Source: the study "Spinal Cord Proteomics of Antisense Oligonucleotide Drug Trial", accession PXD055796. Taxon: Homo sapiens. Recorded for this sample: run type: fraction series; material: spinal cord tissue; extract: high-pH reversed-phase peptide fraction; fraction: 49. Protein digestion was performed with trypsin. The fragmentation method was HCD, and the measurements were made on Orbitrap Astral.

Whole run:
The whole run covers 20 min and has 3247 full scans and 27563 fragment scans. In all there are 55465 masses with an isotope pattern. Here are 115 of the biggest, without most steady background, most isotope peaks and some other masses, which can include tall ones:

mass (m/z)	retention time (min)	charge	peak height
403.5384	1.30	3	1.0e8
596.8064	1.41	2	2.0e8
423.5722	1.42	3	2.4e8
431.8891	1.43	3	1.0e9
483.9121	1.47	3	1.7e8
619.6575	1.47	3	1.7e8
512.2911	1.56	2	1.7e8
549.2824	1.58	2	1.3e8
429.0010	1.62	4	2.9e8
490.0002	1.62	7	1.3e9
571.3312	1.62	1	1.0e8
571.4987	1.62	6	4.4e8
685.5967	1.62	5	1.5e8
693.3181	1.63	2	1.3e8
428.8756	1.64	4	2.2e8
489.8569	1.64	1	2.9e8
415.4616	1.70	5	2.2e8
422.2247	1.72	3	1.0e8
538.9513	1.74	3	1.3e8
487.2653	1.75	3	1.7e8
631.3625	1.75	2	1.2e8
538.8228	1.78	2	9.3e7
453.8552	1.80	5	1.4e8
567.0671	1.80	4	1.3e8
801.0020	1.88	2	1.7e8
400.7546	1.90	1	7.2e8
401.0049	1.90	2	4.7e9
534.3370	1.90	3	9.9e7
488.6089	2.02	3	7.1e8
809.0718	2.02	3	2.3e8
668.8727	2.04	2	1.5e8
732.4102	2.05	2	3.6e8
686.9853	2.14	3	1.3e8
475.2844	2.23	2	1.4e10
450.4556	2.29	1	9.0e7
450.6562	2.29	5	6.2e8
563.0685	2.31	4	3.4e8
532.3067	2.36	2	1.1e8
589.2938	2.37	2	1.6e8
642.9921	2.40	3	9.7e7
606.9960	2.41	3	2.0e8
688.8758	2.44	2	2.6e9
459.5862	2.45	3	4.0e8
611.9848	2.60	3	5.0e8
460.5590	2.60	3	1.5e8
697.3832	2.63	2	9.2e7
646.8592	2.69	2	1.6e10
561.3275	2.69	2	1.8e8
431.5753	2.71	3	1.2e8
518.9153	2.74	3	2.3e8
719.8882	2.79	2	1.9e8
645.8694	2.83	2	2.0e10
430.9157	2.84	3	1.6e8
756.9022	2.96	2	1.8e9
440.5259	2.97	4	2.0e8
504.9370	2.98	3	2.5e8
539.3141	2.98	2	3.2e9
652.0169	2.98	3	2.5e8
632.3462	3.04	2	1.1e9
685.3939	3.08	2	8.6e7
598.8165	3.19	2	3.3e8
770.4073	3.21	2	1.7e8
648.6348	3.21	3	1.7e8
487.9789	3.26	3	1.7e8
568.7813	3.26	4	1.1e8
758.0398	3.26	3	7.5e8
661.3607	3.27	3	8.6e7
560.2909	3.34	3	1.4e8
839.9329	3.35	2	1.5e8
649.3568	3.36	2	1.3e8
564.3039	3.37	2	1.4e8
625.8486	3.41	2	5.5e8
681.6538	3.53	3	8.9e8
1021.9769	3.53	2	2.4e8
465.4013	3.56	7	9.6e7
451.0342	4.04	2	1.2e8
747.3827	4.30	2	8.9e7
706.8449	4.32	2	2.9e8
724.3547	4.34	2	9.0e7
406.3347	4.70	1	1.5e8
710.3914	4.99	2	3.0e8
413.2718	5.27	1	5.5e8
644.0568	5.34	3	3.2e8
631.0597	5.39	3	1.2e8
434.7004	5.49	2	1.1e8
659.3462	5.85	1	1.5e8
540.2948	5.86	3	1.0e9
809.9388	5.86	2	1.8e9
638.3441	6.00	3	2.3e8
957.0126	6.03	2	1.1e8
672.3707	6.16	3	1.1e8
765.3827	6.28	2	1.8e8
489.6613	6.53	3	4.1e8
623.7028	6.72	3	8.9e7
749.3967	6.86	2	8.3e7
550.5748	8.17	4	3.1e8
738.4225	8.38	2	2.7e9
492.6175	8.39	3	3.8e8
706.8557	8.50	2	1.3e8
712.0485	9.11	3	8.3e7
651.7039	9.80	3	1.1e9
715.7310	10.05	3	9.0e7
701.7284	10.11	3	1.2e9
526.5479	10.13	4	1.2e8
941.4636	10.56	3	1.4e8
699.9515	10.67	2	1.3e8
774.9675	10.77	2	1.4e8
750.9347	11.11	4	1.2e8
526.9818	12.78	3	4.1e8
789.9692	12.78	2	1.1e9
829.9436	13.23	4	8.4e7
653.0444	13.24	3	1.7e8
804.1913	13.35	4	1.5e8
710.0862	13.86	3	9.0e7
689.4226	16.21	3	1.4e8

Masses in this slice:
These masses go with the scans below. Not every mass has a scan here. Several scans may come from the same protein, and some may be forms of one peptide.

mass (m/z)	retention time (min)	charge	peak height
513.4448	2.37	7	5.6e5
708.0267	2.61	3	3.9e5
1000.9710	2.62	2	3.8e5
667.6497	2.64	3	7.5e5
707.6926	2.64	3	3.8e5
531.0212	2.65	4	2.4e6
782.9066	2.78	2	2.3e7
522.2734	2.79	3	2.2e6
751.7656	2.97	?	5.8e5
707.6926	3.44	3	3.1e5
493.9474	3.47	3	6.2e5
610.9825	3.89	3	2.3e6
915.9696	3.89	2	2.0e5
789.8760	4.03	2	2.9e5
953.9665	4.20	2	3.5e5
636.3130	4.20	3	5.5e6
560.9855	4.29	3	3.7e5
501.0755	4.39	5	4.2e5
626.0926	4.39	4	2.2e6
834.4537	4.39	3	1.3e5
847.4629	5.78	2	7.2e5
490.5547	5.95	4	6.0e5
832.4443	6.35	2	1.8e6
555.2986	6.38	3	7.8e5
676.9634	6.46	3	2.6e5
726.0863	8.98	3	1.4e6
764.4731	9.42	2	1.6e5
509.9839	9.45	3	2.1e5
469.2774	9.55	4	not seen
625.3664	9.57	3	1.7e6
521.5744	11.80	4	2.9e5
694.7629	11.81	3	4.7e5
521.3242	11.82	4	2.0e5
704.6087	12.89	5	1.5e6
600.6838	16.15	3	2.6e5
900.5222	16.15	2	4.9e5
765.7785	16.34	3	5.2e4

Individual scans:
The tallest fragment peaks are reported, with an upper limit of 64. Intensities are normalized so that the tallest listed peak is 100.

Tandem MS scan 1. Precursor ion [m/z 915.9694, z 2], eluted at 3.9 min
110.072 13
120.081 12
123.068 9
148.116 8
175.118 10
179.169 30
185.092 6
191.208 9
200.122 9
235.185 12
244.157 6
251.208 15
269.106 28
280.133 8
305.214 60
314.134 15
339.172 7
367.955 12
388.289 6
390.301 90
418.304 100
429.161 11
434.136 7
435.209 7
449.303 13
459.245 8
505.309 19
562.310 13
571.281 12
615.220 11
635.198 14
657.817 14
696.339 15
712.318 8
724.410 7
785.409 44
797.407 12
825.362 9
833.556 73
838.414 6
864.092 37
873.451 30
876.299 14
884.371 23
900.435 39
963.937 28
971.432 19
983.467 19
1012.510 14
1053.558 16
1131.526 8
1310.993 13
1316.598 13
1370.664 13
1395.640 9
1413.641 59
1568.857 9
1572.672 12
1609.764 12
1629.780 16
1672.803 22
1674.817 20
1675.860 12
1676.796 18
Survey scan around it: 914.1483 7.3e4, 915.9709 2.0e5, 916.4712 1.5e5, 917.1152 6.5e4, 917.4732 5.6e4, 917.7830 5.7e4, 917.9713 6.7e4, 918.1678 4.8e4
Sequence: (+304.21)-IPGEETDTIQHMR (almost certain)
Source protein: Carnitine O-palmitoyltransferase 1, liver isoform (CPT1A, P50416)
Assignments: 110.072 (imm H), 175.118 (y1), 305.214 (tag ion), 390.301 (a1), 418.304 (b1), 571.281 (y4), 785.409 (y6), 900.435 (y7), 983.467 (y8-H2O), 1316.598 (y11), 1395.640 (y12-H2O), 1413.641 (y12)

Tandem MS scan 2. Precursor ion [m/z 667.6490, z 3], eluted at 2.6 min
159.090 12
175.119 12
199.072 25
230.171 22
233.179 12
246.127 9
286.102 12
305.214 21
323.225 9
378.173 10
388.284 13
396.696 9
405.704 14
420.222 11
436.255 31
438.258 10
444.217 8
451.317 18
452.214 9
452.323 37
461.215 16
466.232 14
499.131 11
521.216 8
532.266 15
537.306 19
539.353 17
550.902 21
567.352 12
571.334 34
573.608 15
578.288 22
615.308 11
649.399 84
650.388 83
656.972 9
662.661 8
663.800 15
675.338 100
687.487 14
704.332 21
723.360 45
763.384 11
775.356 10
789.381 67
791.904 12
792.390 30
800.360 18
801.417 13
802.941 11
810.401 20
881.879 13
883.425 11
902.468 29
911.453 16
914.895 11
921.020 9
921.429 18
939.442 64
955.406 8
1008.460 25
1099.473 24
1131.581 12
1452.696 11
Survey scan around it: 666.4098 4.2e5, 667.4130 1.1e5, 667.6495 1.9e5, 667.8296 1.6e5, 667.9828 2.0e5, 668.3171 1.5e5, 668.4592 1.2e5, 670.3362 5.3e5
Sequence: (+304.21)-MTGESEC(+57.02)LNPSTQSR (almost certain)
Source protein: STE20-like serine/threonine-protein kinase (SLK, Q9H2G2)
Assignments: 175.119 (y1), 305.214 (tag ion), 436.255 (b1), 537.306 (b2), 578.288 (y5), 675.338 (y6), 723.360 (b4), 789.381 (y7), 792.390 (b5-H2O), 810.401 (b5), 902.468 (y8), 921.429 (b6-H2O), 939.442 (b6), 1099.473 (b7)

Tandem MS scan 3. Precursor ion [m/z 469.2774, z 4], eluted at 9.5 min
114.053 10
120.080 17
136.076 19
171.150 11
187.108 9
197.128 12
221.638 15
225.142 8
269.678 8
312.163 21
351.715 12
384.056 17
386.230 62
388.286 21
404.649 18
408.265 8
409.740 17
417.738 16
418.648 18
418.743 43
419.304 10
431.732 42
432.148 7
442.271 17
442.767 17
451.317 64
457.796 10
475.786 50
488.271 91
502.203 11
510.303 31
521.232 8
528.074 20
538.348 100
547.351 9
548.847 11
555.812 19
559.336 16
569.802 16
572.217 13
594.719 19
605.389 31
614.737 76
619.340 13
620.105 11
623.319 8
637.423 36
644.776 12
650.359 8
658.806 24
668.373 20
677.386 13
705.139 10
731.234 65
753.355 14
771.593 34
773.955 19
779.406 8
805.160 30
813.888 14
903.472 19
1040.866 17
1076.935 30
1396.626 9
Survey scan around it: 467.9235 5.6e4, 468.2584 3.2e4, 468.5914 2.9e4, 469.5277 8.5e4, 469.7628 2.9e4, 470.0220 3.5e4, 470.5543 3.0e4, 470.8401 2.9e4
Sequence: (+304.21)-HLFC(+57.02)LYVVSK(+304.21) (almost certain)
Source protein: Carnitine O-palmitoyltransferase 1, liver isoform (CPT1A, P50416)
Assignments: 120.080 (imm F), 136.076 (imm Y), 221.638 (b1(2+)), 269.678 (y2(2+)), 351.715 (b3(2+)), 431.732 (b4(2+)), 442.271 (b1), 451.317 (y1), 488.271 (b5(2+)), 538.348 (y2), 569.802 (b6(2+)), 619.340 (b7(2+)), 637.423 (y3)

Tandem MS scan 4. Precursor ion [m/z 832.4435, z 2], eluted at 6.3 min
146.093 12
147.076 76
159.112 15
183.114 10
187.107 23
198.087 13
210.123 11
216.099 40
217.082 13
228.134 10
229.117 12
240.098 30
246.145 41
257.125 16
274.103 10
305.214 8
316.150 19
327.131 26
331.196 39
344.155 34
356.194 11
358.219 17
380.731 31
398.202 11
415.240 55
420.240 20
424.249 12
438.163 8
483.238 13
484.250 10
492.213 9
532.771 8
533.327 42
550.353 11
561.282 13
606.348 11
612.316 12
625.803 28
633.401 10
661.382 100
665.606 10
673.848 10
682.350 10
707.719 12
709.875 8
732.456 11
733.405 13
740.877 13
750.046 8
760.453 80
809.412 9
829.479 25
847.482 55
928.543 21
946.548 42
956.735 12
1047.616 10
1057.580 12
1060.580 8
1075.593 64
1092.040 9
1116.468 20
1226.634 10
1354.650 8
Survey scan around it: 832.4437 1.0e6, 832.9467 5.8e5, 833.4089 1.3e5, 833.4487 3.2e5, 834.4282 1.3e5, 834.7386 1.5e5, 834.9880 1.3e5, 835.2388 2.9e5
Sequence: (+304.21)-DLQVSVESQQVQ (almost certain)
Source protein: Peripherin (PRPH, P41219)
Assignments: 147.076 (y1), 159.112 (int VS-CO), 187.107 (int VS), 198.087 (int SQ-H2O), 216.099 (int SQ), 217.082 (int ES), 228.134 (y2-H2O), 229.117 (y2-NH3), 246.145 (y2), 257.125 (int QQ), 305.214 (tag ion), 316.150 (int SVE), 344.155 (int SQQ), 356.194 (y3-H2O), 420.240 (b1), 484.250 (y4-H2O), 533.327 (b2), 661.382 (b3), 732.456 (a4), 760.453 (b4), 829.479 (b5-H2O), 847.482 (b5), 928.543 (b6-H2O), 946.548 (b6), 1057.580 (b7-H2O), 1075.593 (b7), 1226.634 (y11-H2O)

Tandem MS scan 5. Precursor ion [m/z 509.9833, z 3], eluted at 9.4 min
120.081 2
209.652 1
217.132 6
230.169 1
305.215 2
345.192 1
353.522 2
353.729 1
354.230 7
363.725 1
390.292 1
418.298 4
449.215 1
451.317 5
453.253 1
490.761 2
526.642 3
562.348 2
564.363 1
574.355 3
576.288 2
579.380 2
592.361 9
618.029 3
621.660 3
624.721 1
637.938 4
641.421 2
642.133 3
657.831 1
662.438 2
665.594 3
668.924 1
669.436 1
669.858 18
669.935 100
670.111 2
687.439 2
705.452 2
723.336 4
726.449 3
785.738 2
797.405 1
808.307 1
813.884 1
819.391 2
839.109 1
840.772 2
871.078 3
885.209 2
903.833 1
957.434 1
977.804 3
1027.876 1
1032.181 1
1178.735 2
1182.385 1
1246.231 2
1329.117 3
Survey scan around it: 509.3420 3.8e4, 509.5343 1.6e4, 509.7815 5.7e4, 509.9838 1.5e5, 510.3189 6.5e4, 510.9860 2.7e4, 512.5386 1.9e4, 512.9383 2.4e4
Sequence: (+304.21)-LSSLPFQK(+304.21) (almost certain)
Source protein: Nuclear transport factor 2 (NUTF2, P61970)
Assignments: 120.081 (imm F), 305.215 (tag ion), 363.725 (y3(2+)), 418.298 (b1), 451.317 (y1), 562.348 (y2-NH3), 564.363 (a3), 574.355 (b3-H2O), 579.380 (y2), 592.361 (b3), 687.439 (b4-H2O), 705.452 (b4), 726.449 (y3)

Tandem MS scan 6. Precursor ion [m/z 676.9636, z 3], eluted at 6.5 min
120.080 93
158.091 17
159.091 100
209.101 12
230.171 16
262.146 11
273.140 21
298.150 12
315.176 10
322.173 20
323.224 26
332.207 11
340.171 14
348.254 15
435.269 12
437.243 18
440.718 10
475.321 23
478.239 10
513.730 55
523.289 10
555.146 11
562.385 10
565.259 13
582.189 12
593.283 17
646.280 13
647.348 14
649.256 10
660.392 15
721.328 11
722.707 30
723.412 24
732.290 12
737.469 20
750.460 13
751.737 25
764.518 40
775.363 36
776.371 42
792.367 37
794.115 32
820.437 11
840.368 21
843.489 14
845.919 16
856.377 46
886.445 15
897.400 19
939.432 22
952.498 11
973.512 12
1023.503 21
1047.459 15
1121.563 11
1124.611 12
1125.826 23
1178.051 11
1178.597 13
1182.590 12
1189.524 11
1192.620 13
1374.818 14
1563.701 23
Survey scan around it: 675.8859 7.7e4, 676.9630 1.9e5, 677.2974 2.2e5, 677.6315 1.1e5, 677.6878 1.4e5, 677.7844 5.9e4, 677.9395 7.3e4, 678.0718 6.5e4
Sequence: (+304.21)-AM(+15.99)DSDWFAENYM(+15.99)GR (about even)
Source protein: Trifunctional enzyme subunit beta, mitochondrial (HADHB, P55084), if the peptide is right
Assignments: 120.080 (imm F), 158.091 (y1-NH3), 159.091 (imm W), 315.176 (y3-CH4SO), 348.254 (a1), 478.239 (y4-CH4SO), 523.289 (b2), 721.328 (y6-CH4SO), 776.371 (b5-CH4SO), 792.367 (y7-CH4SO), 840.368 (b5), 856.377 (y7), 939.432 (y8-CH4SO), 1189.524 (y9)

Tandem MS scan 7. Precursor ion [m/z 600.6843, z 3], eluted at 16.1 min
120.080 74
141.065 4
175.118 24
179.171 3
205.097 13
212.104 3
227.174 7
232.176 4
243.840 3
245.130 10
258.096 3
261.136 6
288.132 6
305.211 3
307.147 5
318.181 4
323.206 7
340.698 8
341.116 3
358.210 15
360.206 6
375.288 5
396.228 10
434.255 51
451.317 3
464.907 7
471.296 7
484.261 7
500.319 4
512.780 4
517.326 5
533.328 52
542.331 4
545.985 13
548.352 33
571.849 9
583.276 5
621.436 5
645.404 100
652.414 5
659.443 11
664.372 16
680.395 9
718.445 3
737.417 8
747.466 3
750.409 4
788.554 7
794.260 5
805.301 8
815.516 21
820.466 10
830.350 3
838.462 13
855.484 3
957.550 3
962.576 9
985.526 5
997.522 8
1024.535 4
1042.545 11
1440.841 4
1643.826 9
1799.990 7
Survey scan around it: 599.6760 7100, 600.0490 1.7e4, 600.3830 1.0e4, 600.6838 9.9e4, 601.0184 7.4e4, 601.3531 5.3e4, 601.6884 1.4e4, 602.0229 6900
Sequence: (+304.21)-EVFGTFGIPFLLR (almost certain)
Source protein: Ubiquitin carboxyl-terminal hydrolase 7 (USP7, Q93009)
Assignments: 120.080 (imm F), 175.118 (y1), 205.097 (int FG), 227.174 (int LL), 305.211 (tag ion), 318.181 (int FGI), 323.206 (y5(2+)), 358.210 (int IPF), 434.255 (b1), 471.296 (int IPFL), 533.328 (b2), 548.352 (y4), 645.404 (y5), 680.395 (b3), 737.417 (b4), 815.516 (y7), 838.462 (b5), 962.576 (y8), 985.526 (b6), 1024.535 (b7-H2O), 1042.545 (b7)

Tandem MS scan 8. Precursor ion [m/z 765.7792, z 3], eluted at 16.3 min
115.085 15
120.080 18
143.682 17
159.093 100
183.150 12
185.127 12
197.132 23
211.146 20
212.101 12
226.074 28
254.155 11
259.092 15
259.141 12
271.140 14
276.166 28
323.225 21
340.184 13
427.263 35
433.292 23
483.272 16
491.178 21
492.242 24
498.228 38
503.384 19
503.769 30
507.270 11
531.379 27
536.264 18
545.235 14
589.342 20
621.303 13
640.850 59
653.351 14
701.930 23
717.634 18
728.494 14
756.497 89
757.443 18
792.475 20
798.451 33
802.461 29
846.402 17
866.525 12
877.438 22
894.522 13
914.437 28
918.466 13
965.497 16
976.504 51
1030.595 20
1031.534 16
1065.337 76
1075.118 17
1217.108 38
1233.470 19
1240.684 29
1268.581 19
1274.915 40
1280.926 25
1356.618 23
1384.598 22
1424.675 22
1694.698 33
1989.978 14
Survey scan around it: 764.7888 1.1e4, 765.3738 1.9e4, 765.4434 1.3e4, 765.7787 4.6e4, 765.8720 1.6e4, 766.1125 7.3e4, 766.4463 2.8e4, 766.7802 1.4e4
Sequence: (+304.21)-LLPQWIPLLAEC(+57.02)PAITR (highly likely)
Source protein: DENN domain-containing protein 5B (DENND5B, Q6ZUT9)
Assignments: 159.093 (imm W), 259.141 (y2-NH3), 276.166 (y2), 503.384 (a2), 531.379 (b2), 728.494 (a4), 756.497 (b4), 846.402 (y7), 1240.684 (y11)

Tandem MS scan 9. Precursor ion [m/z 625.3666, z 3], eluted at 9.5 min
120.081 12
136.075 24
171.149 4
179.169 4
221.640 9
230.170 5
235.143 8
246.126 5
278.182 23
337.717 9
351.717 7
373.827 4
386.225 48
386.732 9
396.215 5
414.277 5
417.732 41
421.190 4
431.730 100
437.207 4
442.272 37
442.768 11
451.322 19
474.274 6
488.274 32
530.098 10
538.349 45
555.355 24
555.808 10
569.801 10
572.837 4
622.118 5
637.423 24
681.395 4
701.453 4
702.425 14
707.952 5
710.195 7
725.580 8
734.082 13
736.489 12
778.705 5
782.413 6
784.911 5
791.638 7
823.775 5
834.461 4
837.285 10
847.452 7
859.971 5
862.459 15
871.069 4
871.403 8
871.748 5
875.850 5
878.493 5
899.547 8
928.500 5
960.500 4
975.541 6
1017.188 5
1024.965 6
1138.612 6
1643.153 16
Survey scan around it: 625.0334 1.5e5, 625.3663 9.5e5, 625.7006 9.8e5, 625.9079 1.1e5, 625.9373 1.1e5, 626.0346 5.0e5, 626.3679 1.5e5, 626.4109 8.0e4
The same neutral mass as scan 3, in a different charge state and at about the same time. Shared peaks include scan 3's b1(2+), b3(2+), b4(2+), b5(2+), b6(2+), y1, y2 and y3.
Sequence: (+304.21)-HLFC(+57.02)LYVVSK(+304.21) (almost certain)
Source protein: Carnitine O-palmitoyltransferase 1, liver isoform (CPT1A, P50416)
Assignments: 120.081 (imm F), 136.075 (imm Y), 221.640 (b1(2+)), 278.182 (b2(2+)), 351.717 (b3(2+)), 414.277 (a1), 421.190 (int LFC(+57.02)), 431.730 (b4(2+)), 442.272 (b1), 451.322 (y1), 488.274 (b5(2+)), 538.349 (y2), 555.355 (b2), 569.801 (b6(2+)), 637.423 (y3), 702.425 (b3), 736.489 (y4), 834.461 (a4), 862.459 (b4), 899.547 (y5), 975.541 (b5), 1138.612 (b6)

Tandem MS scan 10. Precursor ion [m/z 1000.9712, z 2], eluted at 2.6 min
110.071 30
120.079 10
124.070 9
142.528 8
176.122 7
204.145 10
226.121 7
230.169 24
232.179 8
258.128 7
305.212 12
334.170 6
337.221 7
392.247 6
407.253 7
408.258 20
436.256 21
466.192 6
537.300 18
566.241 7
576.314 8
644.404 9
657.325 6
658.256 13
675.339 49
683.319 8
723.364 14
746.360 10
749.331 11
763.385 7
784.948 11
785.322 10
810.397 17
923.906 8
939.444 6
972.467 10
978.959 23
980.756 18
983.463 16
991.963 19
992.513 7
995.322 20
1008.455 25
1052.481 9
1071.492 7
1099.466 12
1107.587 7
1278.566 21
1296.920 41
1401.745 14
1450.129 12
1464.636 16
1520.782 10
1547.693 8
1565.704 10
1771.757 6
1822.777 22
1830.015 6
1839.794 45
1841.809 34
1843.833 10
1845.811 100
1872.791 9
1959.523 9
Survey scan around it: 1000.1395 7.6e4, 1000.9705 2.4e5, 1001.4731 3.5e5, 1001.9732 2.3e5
Same neutral mass as scan 2, at another charge and at about the same time. The peaks in common include that scan's b1, b2, b4, b5, b6, b7 and y6.
Sequence: (+304.21)-MTGESEC(+57.02)LNPSTQSR (almost certain)
Source protein: STE20-like serine/threonine-protein kinase (SLK, Q9H2G2)
Assignments: 305.212 (tag ion), 408.258 (a1), 436.256 (b1), 537.300 (b2), 576.314 (b3-H2O), 657.325 (y6-H2O), 675.339 (y6), 723.364 (b4), 810.397 (b5), 939.444 (b6), 991.963 (parent-H2O(2+)), 1099.466 (b7), 1278.566 (y11), 1464.636 (y13)

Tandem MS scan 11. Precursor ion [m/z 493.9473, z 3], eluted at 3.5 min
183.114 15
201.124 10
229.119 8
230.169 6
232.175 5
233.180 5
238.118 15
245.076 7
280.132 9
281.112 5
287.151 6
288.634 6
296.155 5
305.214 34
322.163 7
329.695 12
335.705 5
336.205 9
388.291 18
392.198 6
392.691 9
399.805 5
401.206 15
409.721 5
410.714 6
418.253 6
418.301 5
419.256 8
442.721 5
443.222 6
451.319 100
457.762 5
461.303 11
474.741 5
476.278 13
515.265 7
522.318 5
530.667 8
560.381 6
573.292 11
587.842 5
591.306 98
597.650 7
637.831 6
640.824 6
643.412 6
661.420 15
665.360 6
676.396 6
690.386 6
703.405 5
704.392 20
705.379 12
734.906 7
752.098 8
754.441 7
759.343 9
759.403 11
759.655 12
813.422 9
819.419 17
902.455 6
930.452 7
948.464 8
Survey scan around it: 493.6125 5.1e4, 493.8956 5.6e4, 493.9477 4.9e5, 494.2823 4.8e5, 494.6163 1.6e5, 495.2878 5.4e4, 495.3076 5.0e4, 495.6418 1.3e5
Sequence: (+304.21)-NGDLDE(-18.01)VK(+304.21) (highly likely)
Source protein: Myotrophin (MTPN, P58546)
Assignments: 201.124 (int DL-CO), 229.119 (int DL), 305.214 (tag ion), 419.256 (b1), 451.319 (y1), 476.278 (b2), 573.292 (b3-H2O), 591.306 (b3), 643.412 (y3-H2O), 661.420 (y3), 676.396 (a4), 704.392 (b4), 819.419 (b5), 902.455 (a6), 930.452 (b6)

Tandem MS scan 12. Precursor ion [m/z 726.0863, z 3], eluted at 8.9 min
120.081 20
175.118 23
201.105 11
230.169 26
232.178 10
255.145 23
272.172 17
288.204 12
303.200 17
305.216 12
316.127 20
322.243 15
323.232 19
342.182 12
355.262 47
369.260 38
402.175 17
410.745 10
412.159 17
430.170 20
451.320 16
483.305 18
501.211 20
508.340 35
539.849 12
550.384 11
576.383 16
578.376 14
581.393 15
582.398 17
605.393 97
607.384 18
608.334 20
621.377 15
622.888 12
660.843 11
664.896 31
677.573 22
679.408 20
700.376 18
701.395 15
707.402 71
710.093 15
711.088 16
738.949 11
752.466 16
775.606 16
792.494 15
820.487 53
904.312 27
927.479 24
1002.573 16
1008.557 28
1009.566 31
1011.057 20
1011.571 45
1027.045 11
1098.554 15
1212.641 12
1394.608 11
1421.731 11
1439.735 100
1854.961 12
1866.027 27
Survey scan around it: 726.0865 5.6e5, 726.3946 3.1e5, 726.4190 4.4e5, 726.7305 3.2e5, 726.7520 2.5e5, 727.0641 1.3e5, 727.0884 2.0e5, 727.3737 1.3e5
Sequence: (+304.21)-K(+304.21)PMLYSFQTSLPR (almost certain)
Source protein: Carnitine O-palmitoyltransferase 1, liver isoform (CPT1A, P50416)
Assignments: 120.081 (imm F), 175.118 (y1), 255.145 (y2-NH3), 272.172 (y2), 305.216 (tag ion), 342.182 (int PML), 369.260 (b1(2+)), 483.305 (b3(2+)), 539.849 (b4(2+)), 621.377 (b5(2+)), 664.896 (b6(2+)), 701.395 (y6), 1098.554 (y9), 1421.731 (y12-H2O), 1439.735 (y12)

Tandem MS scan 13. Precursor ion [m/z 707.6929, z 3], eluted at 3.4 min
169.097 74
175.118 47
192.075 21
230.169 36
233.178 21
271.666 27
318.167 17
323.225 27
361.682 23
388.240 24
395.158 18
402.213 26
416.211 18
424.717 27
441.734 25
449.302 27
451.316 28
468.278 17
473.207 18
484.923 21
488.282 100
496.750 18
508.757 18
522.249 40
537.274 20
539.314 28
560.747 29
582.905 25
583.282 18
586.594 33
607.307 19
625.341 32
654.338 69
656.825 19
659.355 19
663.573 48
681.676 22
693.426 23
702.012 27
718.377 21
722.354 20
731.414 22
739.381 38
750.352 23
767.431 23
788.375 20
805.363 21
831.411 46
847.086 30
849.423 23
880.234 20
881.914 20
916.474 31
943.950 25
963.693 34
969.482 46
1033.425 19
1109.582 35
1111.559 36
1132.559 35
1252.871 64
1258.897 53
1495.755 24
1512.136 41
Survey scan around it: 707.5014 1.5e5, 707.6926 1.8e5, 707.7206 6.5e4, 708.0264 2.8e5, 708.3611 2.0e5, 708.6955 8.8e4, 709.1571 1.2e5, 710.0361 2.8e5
Sequence: (+304.21)-YADLSDAAN(+0.98)RNHEALR (more likely than not); or (+304.21)-YADLSDAANRN(+0.98)HEALR (less likely)
Source protein: Peripherin (PRPH, P41219)
Assignments (first sequence): 175.118 (y1), 361.682 (y6-NH3(2+)), 468.278 (b1), 488.282 (y4), 496.750 (y8-H2O(2+)), 539.314 (b2), 625.341 (y5), 654.338 (b3), 702.012 (parent-NH3(3+)), 722.354 (y6-NH3), 739.381 (y6), 767.431 (b4), 881.914 (b13(2+)), 969.482 (b6), 1111.559 (b8)

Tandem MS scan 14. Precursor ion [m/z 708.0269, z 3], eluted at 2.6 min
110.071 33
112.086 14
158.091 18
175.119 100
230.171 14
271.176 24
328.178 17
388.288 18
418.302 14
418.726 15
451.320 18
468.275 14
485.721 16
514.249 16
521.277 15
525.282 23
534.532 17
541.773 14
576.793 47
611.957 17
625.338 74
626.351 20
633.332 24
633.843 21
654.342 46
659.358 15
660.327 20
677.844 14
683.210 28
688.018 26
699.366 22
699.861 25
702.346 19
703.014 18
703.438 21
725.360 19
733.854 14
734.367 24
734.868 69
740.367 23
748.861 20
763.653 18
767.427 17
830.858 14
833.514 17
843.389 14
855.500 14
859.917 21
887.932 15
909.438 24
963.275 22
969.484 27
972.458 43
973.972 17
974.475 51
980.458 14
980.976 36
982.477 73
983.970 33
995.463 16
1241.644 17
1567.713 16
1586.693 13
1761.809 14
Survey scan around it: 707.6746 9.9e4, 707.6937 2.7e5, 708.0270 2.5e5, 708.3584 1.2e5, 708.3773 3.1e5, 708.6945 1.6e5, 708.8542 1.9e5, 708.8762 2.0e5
Sequence: (+304.21)-YADLSDAANRN(+0.98)HEALR picked at isotope +1 (about even)
Source protein: Peripherin (PRPH, P41219), if the peptide is right
Assignments: 110.071 (imm H), 112.086 (imm R-NH3), 158.091 (y1-NH3), 175.119 (y1), 271.176 (y2-NH3), 468.275 (b1), 576.793 (y10(2+)), 625.338 (y5), 626.351 (a3), 654.342 (b3), 725.360 (y13-H2O(2+)), 734.367 (y13(2+)), 734.868 (y13(2+) M+1), 740.367 (y6), 748.861 (b11(2+)), 767.427 (b4), 969.484 (b6), 973.972 (b15(2+)), 974.475 (b15(2+) M+1)

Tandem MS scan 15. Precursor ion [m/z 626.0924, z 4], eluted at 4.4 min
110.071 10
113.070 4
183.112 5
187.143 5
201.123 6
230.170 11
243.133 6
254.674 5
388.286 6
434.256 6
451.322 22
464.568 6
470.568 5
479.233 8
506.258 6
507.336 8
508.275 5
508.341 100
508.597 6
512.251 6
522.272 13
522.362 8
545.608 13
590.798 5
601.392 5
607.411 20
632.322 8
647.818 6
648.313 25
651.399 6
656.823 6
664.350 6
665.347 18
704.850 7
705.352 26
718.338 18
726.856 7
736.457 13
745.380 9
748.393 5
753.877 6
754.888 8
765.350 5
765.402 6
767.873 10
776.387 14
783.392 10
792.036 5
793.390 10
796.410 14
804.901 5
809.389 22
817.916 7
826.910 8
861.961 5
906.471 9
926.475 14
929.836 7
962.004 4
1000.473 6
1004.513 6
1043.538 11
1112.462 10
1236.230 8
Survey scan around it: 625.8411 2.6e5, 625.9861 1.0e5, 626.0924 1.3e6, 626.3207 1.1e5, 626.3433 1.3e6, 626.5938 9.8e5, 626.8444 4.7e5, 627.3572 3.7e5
Sequence: (+304.21)-ETEELHHDR(+0.98)VTLEVGK(+304.21) (highly likely)
Source protein: Endothelial differentiation-related factor 1 (EDF1, O60869)
Assignments: 110.071 (imm H), 183.112 (int VT-H2O), 201.123 (int VT), 243.133 (int EL), 254.674 (y2(2+)), 434.256 (b1), 451.322 (y1), 508.341 (y2), 522.272 (b6(2+)), 590.798 (b7(2+)), 607.411 (y3), 632.322 (b13(3+)), 648.313 (b8(2+)), 664.350 (b3), 665.347 (b14(3+)), 718.338 (b9-NH3(2+)), 726.856 (b9(2+)), 736.457 (y4), 767.873 (b10-NH3(2+)), 776.387 (b10(2+)), 793.390 (b4), 817.916 (b11-H2O(2+)), 826.910 (b11(2+)), 906.471 (b5), 1043.538 (b6)

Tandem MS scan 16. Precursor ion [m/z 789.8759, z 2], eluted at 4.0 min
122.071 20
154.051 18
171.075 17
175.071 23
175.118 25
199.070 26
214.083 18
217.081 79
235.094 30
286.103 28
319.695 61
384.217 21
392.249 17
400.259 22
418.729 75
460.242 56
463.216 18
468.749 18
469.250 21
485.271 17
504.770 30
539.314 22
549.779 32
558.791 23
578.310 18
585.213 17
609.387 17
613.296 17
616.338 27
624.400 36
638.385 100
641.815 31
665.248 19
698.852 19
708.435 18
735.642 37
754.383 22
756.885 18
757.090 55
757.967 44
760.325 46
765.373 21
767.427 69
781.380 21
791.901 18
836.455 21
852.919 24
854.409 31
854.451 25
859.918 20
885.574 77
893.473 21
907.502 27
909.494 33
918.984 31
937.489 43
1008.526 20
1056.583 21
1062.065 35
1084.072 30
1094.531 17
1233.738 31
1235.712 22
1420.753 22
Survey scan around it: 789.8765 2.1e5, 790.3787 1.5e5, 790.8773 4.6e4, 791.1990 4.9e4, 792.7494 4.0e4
Sequence: (+304.21)-SFVESTAGSSSES (almost certain)
Source protein: Regulator of G-protein signaling 17 (RGS17, Q9UGC6)
Assignments: 217.081 (y2-H2O), 235.094 (y2), 392.249 (b1), 539.314 (b2), 638.385 (b3), 767.427 (b4), 836.455 (b5-H2O), 854.451 (b5), 937.489 (b6-H2O), 1008.526 (b7-H2O)

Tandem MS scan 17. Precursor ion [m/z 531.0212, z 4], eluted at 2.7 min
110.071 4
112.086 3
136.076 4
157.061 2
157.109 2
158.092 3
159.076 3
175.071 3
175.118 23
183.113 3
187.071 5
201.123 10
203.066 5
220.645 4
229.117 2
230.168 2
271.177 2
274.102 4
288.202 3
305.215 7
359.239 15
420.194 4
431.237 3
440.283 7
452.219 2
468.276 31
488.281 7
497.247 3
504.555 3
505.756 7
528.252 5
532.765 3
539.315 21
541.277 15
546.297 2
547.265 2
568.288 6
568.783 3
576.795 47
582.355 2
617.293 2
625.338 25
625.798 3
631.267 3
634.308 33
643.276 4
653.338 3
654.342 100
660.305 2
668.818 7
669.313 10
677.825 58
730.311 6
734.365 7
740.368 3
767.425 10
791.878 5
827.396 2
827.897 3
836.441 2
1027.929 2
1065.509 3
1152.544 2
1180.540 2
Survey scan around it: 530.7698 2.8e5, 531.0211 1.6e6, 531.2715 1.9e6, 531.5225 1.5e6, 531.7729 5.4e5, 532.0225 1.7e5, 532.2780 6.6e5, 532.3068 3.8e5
Sequence: (+304.21)-YADLSDAANRN(+0.98)HEALR (highly likely)
Source protein: Peripherin (PRPH, P41219)
Assignments: 110.071 (imm H), 112.086 (imm R-NH3), 136.076 (imm Y), 157.109 (y1-H2O), 158.092 (y1-NH3), 159.076 (int AD-CO), 175.071 (int SD-CO), 175.118 (y1), 183.113 (int LS-H2O), 187.071 (int AD), 201.123 (int LS), 203.066 (int SD), 229.117 (int DL), 271.177 (y2-NH3), 274.102 (int SDA), 288.202 (y2), 305.215 (tag ion), 359.239 (y3), 440.283 (a1), 452.219 (y12(3+)), 468.276 (b1), 488.281 (y4), 497.247 (y8-NH3(2+)), 505.756 (y8(2+)), 528.252 (y14(3+)), 532.765 (y9-NH3(2+)), 539.315 (b2), 541.277 (y9(2+)), 576.795 (y10(2+)), 625.338 (y5), 625.798 (y11-NH3(2+)), 634.308 (y11(2+)), 654.342 (b3), 668.818 (y12-H2O(2+)), 669.313 (y12-NH3(2+)), 677.825 (y12(2+)), 734.365 (y13(2+)), 740.368 (y6), 767.425 (b4), 791.878 (y14(2+)), 827.396 (y15(2+)), 827.897 (y15(2+) M+1), 836.441 (b5-H2O)

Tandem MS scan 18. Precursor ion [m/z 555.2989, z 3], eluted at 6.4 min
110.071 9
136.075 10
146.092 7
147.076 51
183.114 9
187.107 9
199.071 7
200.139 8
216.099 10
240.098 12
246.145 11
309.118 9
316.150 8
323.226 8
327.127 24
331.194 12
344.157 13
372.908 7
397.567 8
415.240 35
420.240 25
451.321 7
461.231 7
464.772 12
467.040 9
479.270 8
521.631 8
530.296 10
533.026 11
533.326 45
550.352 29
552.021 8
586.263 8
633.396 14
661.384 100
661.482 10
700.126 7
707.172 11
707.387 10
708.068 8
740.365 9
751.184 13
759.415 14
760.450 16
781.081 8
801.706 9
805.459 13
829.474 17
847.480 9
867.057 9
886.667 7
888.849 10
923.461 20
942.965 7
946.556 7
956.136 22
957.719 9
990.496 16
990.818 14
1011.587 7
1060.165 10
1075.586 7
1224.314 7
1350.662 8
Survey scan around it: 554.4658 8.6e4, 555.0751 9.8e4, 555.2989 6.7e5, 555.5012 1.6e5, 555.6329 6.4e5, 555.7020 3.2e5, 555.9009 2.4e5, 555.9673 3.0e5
The same neutral mass as scan 4, at another charge and at about the same time. Recurring here: that scan's b2, b3, b4, b5, b6, b7, y1 and y2.
Sequence: (+304.21)-DLQVSVESQQVQ (almost certain)
Source protein: Peripherin (PRPH, P41219)
Assignments: 147.076 (y1), 246.145 (y2), 316.150 (int SVE), 344.157 (int SQQ), 420.240 (b1), 533.326 (b2), 633.396 (a3), 661.384 (b3), 760.450 (b4), 829.474 (b5-H2O), 847.480 (b5), 946.556 (b6), 1075.586 (b7)

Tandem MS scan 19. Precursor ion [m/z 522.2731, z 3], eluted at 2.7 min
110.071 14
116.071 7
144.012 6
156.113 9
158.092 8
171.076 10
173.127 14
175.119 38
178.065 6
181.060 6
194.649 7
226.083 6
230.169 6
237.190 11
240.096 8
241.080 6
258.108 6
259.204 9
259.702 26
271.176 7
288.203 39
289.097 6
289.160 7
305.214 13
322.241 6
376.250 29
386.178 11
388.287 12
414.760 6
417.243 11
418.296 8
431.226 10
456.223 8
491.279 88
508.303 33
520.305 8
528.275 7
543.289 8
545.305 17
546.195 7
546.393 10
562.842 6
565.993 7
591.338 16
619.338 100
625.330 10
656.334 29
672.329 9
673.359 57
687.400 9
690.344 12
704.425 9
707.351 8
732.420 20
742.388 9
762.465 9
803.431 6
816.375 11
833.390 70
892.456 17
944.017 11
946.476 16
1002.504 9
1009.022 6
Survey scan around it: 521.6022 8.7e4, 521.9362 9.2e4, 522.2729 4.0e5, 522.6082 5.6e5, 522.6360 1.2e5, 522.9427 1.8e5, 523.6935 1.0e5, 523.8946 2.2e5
Sequence: (+304.21)-ADQLC(+57.02)QQELR (almost certain)
Source protein: Peripherin (PRPH, P41219)
Assignments: 158.092 (y1-NH3), 175.119 (y1), 240.096 (int QE-H2O), 258.108 (int QE), 271.176 (y2-NH3), 288.203 (y2), 289.097 (int C(+57.02)Q), 305.214 (tag ion), 376.250 (b1), 417.243 (y3), 491.279 (b2), 528.275 (y4-NH3), 545.305 (y4), 546.195 (int C(+57.02)QQE), 591.338 (a3), 619.338 (b3), 656.334 (y5-NH3), 673.359 (y5), 704.425 (a4), 732.420 (b4), 816.375 (y6-NH3), 833.390 (y6), 892.456 (b5), 946.476 (y7), 1002.504 (b6-H2O)

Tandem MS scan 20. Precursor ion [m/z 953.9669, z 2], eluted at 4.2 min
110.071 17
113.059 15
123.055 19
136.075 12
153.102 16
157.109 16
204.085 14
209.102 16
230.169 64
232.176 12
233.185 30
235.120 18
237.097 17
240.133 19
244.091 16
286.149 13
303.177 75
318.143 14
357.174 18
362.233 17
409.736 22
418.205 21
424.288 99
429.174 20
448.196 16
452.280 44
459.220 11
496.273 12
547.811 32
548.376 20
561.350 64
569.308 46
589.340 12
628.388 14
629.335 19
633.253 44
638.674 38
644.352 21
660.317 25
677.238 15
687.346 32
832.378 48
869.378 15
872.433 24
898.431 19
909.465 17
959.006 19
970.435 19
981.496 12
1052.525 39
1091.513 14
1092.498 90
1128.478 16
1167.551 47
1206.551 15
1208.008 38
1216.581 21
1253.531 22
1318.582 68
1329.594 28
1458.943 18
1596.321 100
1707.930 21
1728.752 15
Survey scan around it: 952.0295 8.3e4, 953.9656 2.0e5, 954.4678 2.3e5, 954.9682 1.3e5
Sequence: (+304.21)-FHPEPYGLEDDQR (almost certain)
Source protein: Catenin delta-1 (CTNND1, O60716)
Assignments: 110.071 (imm H), 136.075 (imm Y), 157.109 (y1-H2O), 286.149 (y2-NH3), 303.177 (y2), 318.143 (int PYG), 418.205 (y3), 424.288 (a1), 452.280 (b1), 561.350 (a2), 589.340 (b2), 832.378 (y7), 1092.498 (y9), 1318.582 (y11)

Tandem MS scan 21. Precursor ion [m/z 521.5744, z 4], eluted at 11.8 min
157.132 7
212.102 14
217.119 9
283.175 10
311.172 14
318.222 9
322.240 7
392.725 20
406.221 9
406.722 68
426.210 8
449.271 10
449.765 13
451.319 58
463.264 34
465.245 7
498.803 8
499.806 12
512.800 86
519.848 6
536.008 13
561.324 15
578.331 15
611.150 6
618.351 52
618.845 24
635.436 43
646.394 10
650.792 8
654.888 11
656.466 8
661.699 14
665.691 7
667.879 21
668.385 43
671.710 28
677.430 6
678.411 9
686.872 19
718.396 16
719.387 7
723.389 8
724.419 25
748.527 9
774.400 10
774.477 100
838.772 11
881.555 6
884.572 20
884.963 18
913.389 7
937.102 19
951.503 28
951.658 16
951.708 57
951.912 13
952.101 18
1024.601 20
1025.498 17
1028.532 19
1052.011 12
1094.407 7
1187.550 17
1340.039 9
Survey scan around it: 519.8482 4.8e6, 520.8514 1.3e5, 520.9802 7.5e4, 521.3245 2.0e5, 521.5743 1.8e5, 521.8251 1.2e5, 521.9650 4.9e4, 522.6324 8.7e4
Sequence: (+304.21)-C(+57.02)LPHIVPNVLLAK(+304.21) picked at isotope +1 (almost certain)
Source protein: RAB11-binding protein RELCH (RELCH, Q9P260)
Assignments: 311.172 (int VPN), 318.222 (y3(2+)), 406.722 (b4(2+)), 451.319 (y1), 463.264 (b5(2+)), 465.245 (b1), 512.800 (b6(2+)), 561.324 (b7(2+)), 578.331 (b2), 618.351 (b8(2+)), 635.436 (y3), 667.879 (b9(2+)), 668.385 (b9(2+) M+1), 724.419 (b10(2+)), 748.527 (y4), 1024.601 (b6)

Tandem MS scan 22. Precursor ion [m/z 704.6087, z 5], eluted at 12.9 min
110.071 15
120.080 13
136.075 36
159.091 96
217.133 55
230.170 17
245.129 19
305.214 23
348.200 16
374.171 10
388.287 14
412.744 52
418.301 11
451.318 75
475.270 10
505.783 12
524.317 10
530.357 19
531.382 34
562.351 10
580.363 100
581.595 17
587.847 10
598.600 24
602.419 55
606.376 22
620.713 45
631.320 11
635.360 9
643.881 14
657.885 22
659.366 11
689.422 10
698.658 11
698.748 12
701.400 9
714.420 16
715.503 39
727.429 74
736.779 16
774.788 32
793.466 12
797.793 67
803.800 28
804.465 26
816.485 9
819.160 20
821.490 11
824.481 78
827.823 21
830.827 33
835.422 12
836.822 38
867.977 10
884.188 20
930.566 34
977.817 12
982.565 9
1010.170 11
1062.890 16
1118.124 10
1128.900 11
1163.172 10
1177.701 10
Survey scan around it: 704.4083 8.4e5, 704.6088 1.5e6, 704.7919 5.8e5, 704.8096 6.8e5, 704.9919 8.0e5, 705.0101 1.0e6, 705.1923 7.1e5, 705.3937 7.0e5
Sequence: (+304.21)-LLALYNQGHIK(+304.21)PHIDSVWPFEK(+304.21) picked at isotope +1 (almost certain)
Source protein: Synaptic vesicle membrane protein VAT-1 homolog (VAT1, Q99536)
Assignments: 110.071 (imm H), 120.080 (imm F), 136.075 (imm Y), 159.091 (imm W), 217.133 (int PF-CO), 245.129 (int PF), 305.214 (tag ion), 348.200 (int PHI), 374.171 (int PFE), 412.744 (y4(2+)), 418.301 (b1), 451.318 (y1), 505.783 (y5(2+)), 530.357 (int K(+304.21)P), 531.382 (b2), 562.351 (y2-H2O), 580.363 (y2), 602.419 (b3), 620.713 (b11(3+)), 657.885 (b9(2+)), 698.748 (b13(3+)), 714.420 (b10(2+)), 715.503 (b4), 727.429 (y3), 774.788 (b15(3+)), 803.800 (b16(3+)), 824.481 (y4), 836.822 (b17(3+)), 930.566 (b11(2+)), 1177.701 (b8)

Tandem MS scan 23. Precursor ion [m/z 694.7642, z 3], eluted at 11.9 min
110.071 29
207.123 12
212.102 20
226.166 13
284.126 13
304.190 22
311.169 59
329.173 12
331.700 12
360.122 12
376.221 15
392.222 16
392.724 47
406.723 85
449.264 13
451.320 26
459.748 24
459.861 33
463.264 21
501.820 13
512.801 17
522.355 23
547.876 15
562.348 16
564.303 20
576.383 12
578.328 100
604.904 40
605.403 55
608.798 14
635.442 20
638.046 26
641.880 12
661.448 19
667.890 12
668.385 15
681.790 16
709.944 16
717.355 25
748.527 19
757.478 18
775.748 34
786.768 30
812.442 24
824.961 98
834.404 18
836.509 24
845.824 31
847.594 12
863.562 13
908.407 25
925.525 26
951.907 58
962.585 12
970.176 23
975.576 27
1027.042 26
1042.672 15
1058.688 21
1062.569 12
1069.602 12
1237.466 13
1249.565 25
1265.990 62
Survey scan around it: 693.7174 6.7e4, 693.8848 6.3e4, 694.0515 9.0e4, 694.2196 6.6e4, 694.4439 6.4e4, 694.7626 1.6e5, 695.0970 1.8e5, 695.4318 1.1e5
Sequence: (+304.21)-C(+57.02)LPHIVPNVLLAK(+304.21) (almost certain)
Source protein: RAB11-binding protein RELCH (RELCH, Q9P260)
Assignments: 110.071 (imm H), 226.166 (y1(2+)), 311.169 (int VPN), 406.723 (b4(2+)), 451.320 (y1), 463.264 (b5(2+)), 512.801 (b6(2+)), 522.355 (y2), 578.328 (b2), 635.442 (y3), 667.890 (b9(2+)), 668.385 (b9(2+) M+1), 748.527 (y4), 812.442 (b4), 847.594 (y5), 925.525 (b5), 1058.688 (y7)

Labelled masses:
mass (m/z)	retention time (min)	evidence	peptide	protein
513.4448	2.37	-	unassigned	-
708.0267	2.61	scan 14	(+304.21)-YADLSDAANRN(+0.98)HEALR picked at isotope +1 (uncertain)	PRPH, if the peptide is right
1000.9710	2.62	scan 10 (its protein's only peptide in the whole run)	(+304.21)-MTGESEC(+57.02)LNPSTQSR	SLK (rests on one peptide)
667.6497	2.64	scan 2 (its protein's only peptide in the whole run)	(+304.21)-MTGESEC(+57.02)LNPSTQSR	SLK (rests on one peptide)
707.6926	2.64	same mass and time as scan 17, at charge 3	(+304.21)-YADLSDAANRN(+0.98)HEALR	PRPH
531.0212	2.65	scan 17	(+304.21)-YADLSDAANRN(+0.98)HEALR	PRPH
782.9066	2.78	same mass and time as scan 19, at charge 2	(+304.21)-ADQLC(+57.02)QQELR	PRPH
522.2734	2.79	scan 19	(+304.21)-ADQLC(+57.02)QQELR	PRPH
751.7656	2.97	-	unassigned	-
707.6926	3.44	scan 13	(+304.21)-YADLSDAAN(+0.98)RNHEALR (uncertain)	PRPH
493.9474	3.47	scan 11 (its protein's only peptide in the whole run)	(+304.21)-NGDLDE(-18.01)VK(+304.21)	MTPN (rests on one peptide)
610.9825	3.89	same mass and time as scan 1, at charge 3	(+304.21)-IPGEETDTIQHMR	CPT1A
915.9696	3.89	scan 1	(+304.21)-IPGEETDTIQHMR	CPT1A
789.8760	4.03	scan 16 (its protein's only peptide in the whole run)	(+304.21)-SFVESTAGSSSES	RGS17 (rests on one peptide)
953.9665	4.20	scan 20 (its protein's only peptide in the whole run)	(+304.21)-FHPEPYGLEDDQR	CTNND1 (rests on one peptide)
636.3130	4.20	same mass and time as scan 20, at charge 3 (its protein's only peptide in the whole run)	(+304.21)-FHPEPYGLEDDQR	CTNND1 (rests on one peptide)
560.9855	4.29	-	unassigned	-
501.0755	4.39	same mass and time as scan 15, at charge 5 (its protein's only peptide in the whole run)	(+304.21)-ETEELHHDR(+0.98)VTLEVGK(+304.21)	EDF1 (rests on one peptide)
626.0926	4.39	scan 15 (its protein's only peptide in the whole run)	(+304.21)-ETEELHHDR(+0.98)VTLEVGK(+304.21)	EDF1 (rests on one peptide)
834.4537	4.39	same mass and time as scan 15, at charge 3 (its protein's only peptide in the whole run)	(+304.21)-ETEELHHDR(+0.98)VTLEVGK(+304.21)	EDF1 (rests on one peptide)
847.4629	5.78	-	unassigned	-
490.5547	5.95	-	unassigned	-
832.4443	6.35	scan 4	(+304.21)-DLQVSVESQQVQ	PRPH
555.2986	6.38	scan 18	(+304.21)-DLQVSVESQQVQ	PRPH
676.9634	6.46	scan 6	(+304.21)-AM(+15.99)DSDWFAENYM(+15.99)GR (uncertain)	HADHB, if the peptide is right
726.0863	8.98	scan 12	(+304.21)-K(+304.21)PMLYSFQTSLPR	CPT1A
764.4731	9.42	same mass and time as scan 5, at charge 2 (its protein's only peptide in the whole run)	(+304.21)-LSSLPFQK(+304.21)	NUTF2 (rests on one peptide)
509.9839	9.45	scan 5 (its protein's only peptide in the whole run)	(+304.21)-LSSLPFQK(+304.21)	NUTF2 (rests on one peptide)
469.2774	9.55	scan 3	(+304.21)-HLFC(+57.02)LYVVSK(+304.21)	CPT1A
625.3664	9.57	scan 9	(+304.21)-HLFC(+57.02)LYVVSK(+304.21)	CPT1A
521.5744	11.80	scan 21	(+304.21)-C(+57.02)LPHIVPNVLLAK(+304.21) picked at isotope +1	RELCH
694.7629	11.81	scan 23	(+304.21)-C(+57.02)LPHIVPNVLLAK(+304.21)	RELCH
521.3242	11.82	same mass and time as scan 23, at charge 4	(+304.21)-C(+57.02)LPHIVPNVLLAK(+304.21)	RELCH
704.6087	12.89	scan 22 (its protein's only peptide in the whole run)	(+304.21)-LLALYNQGHIK(+304.21)PHIDSVWPFEK(+304.21) picked at isotope +1	VAT1 (rests on one peptide)
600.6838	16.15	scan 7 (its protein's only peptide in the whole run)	(+304.21)-EVFGTFGIPFLLR	USP7 (rests on one peptide)
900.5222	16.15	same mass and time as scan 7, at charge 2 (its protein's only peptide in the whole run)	(+304.21)-EVFGTFGIPFLLR	USP7 (rests on one peptide)
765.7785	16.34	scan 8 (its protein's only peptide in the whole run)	(+304.21)-LLPQWIPLLAEC(+57.02)PAITR	DENND5B (rests on one peptide)

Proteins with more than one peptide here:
- Scans 1, 3, 9 and 12: 3 peptides of Carnitine O-palmitoyltransferase 1, liver isoform (CPT1A, P50416). These scans cover residues 161-173, 317-329 and 656-665 of its 773 residues.
- Scans 4, 13, 17, 18 and 19: 3 peptides of Peripherin (PRPH, P41219). These scans cover residues 140-149, 238-249 and 291-306 of its 470 residues. Scan 14 may belong here too.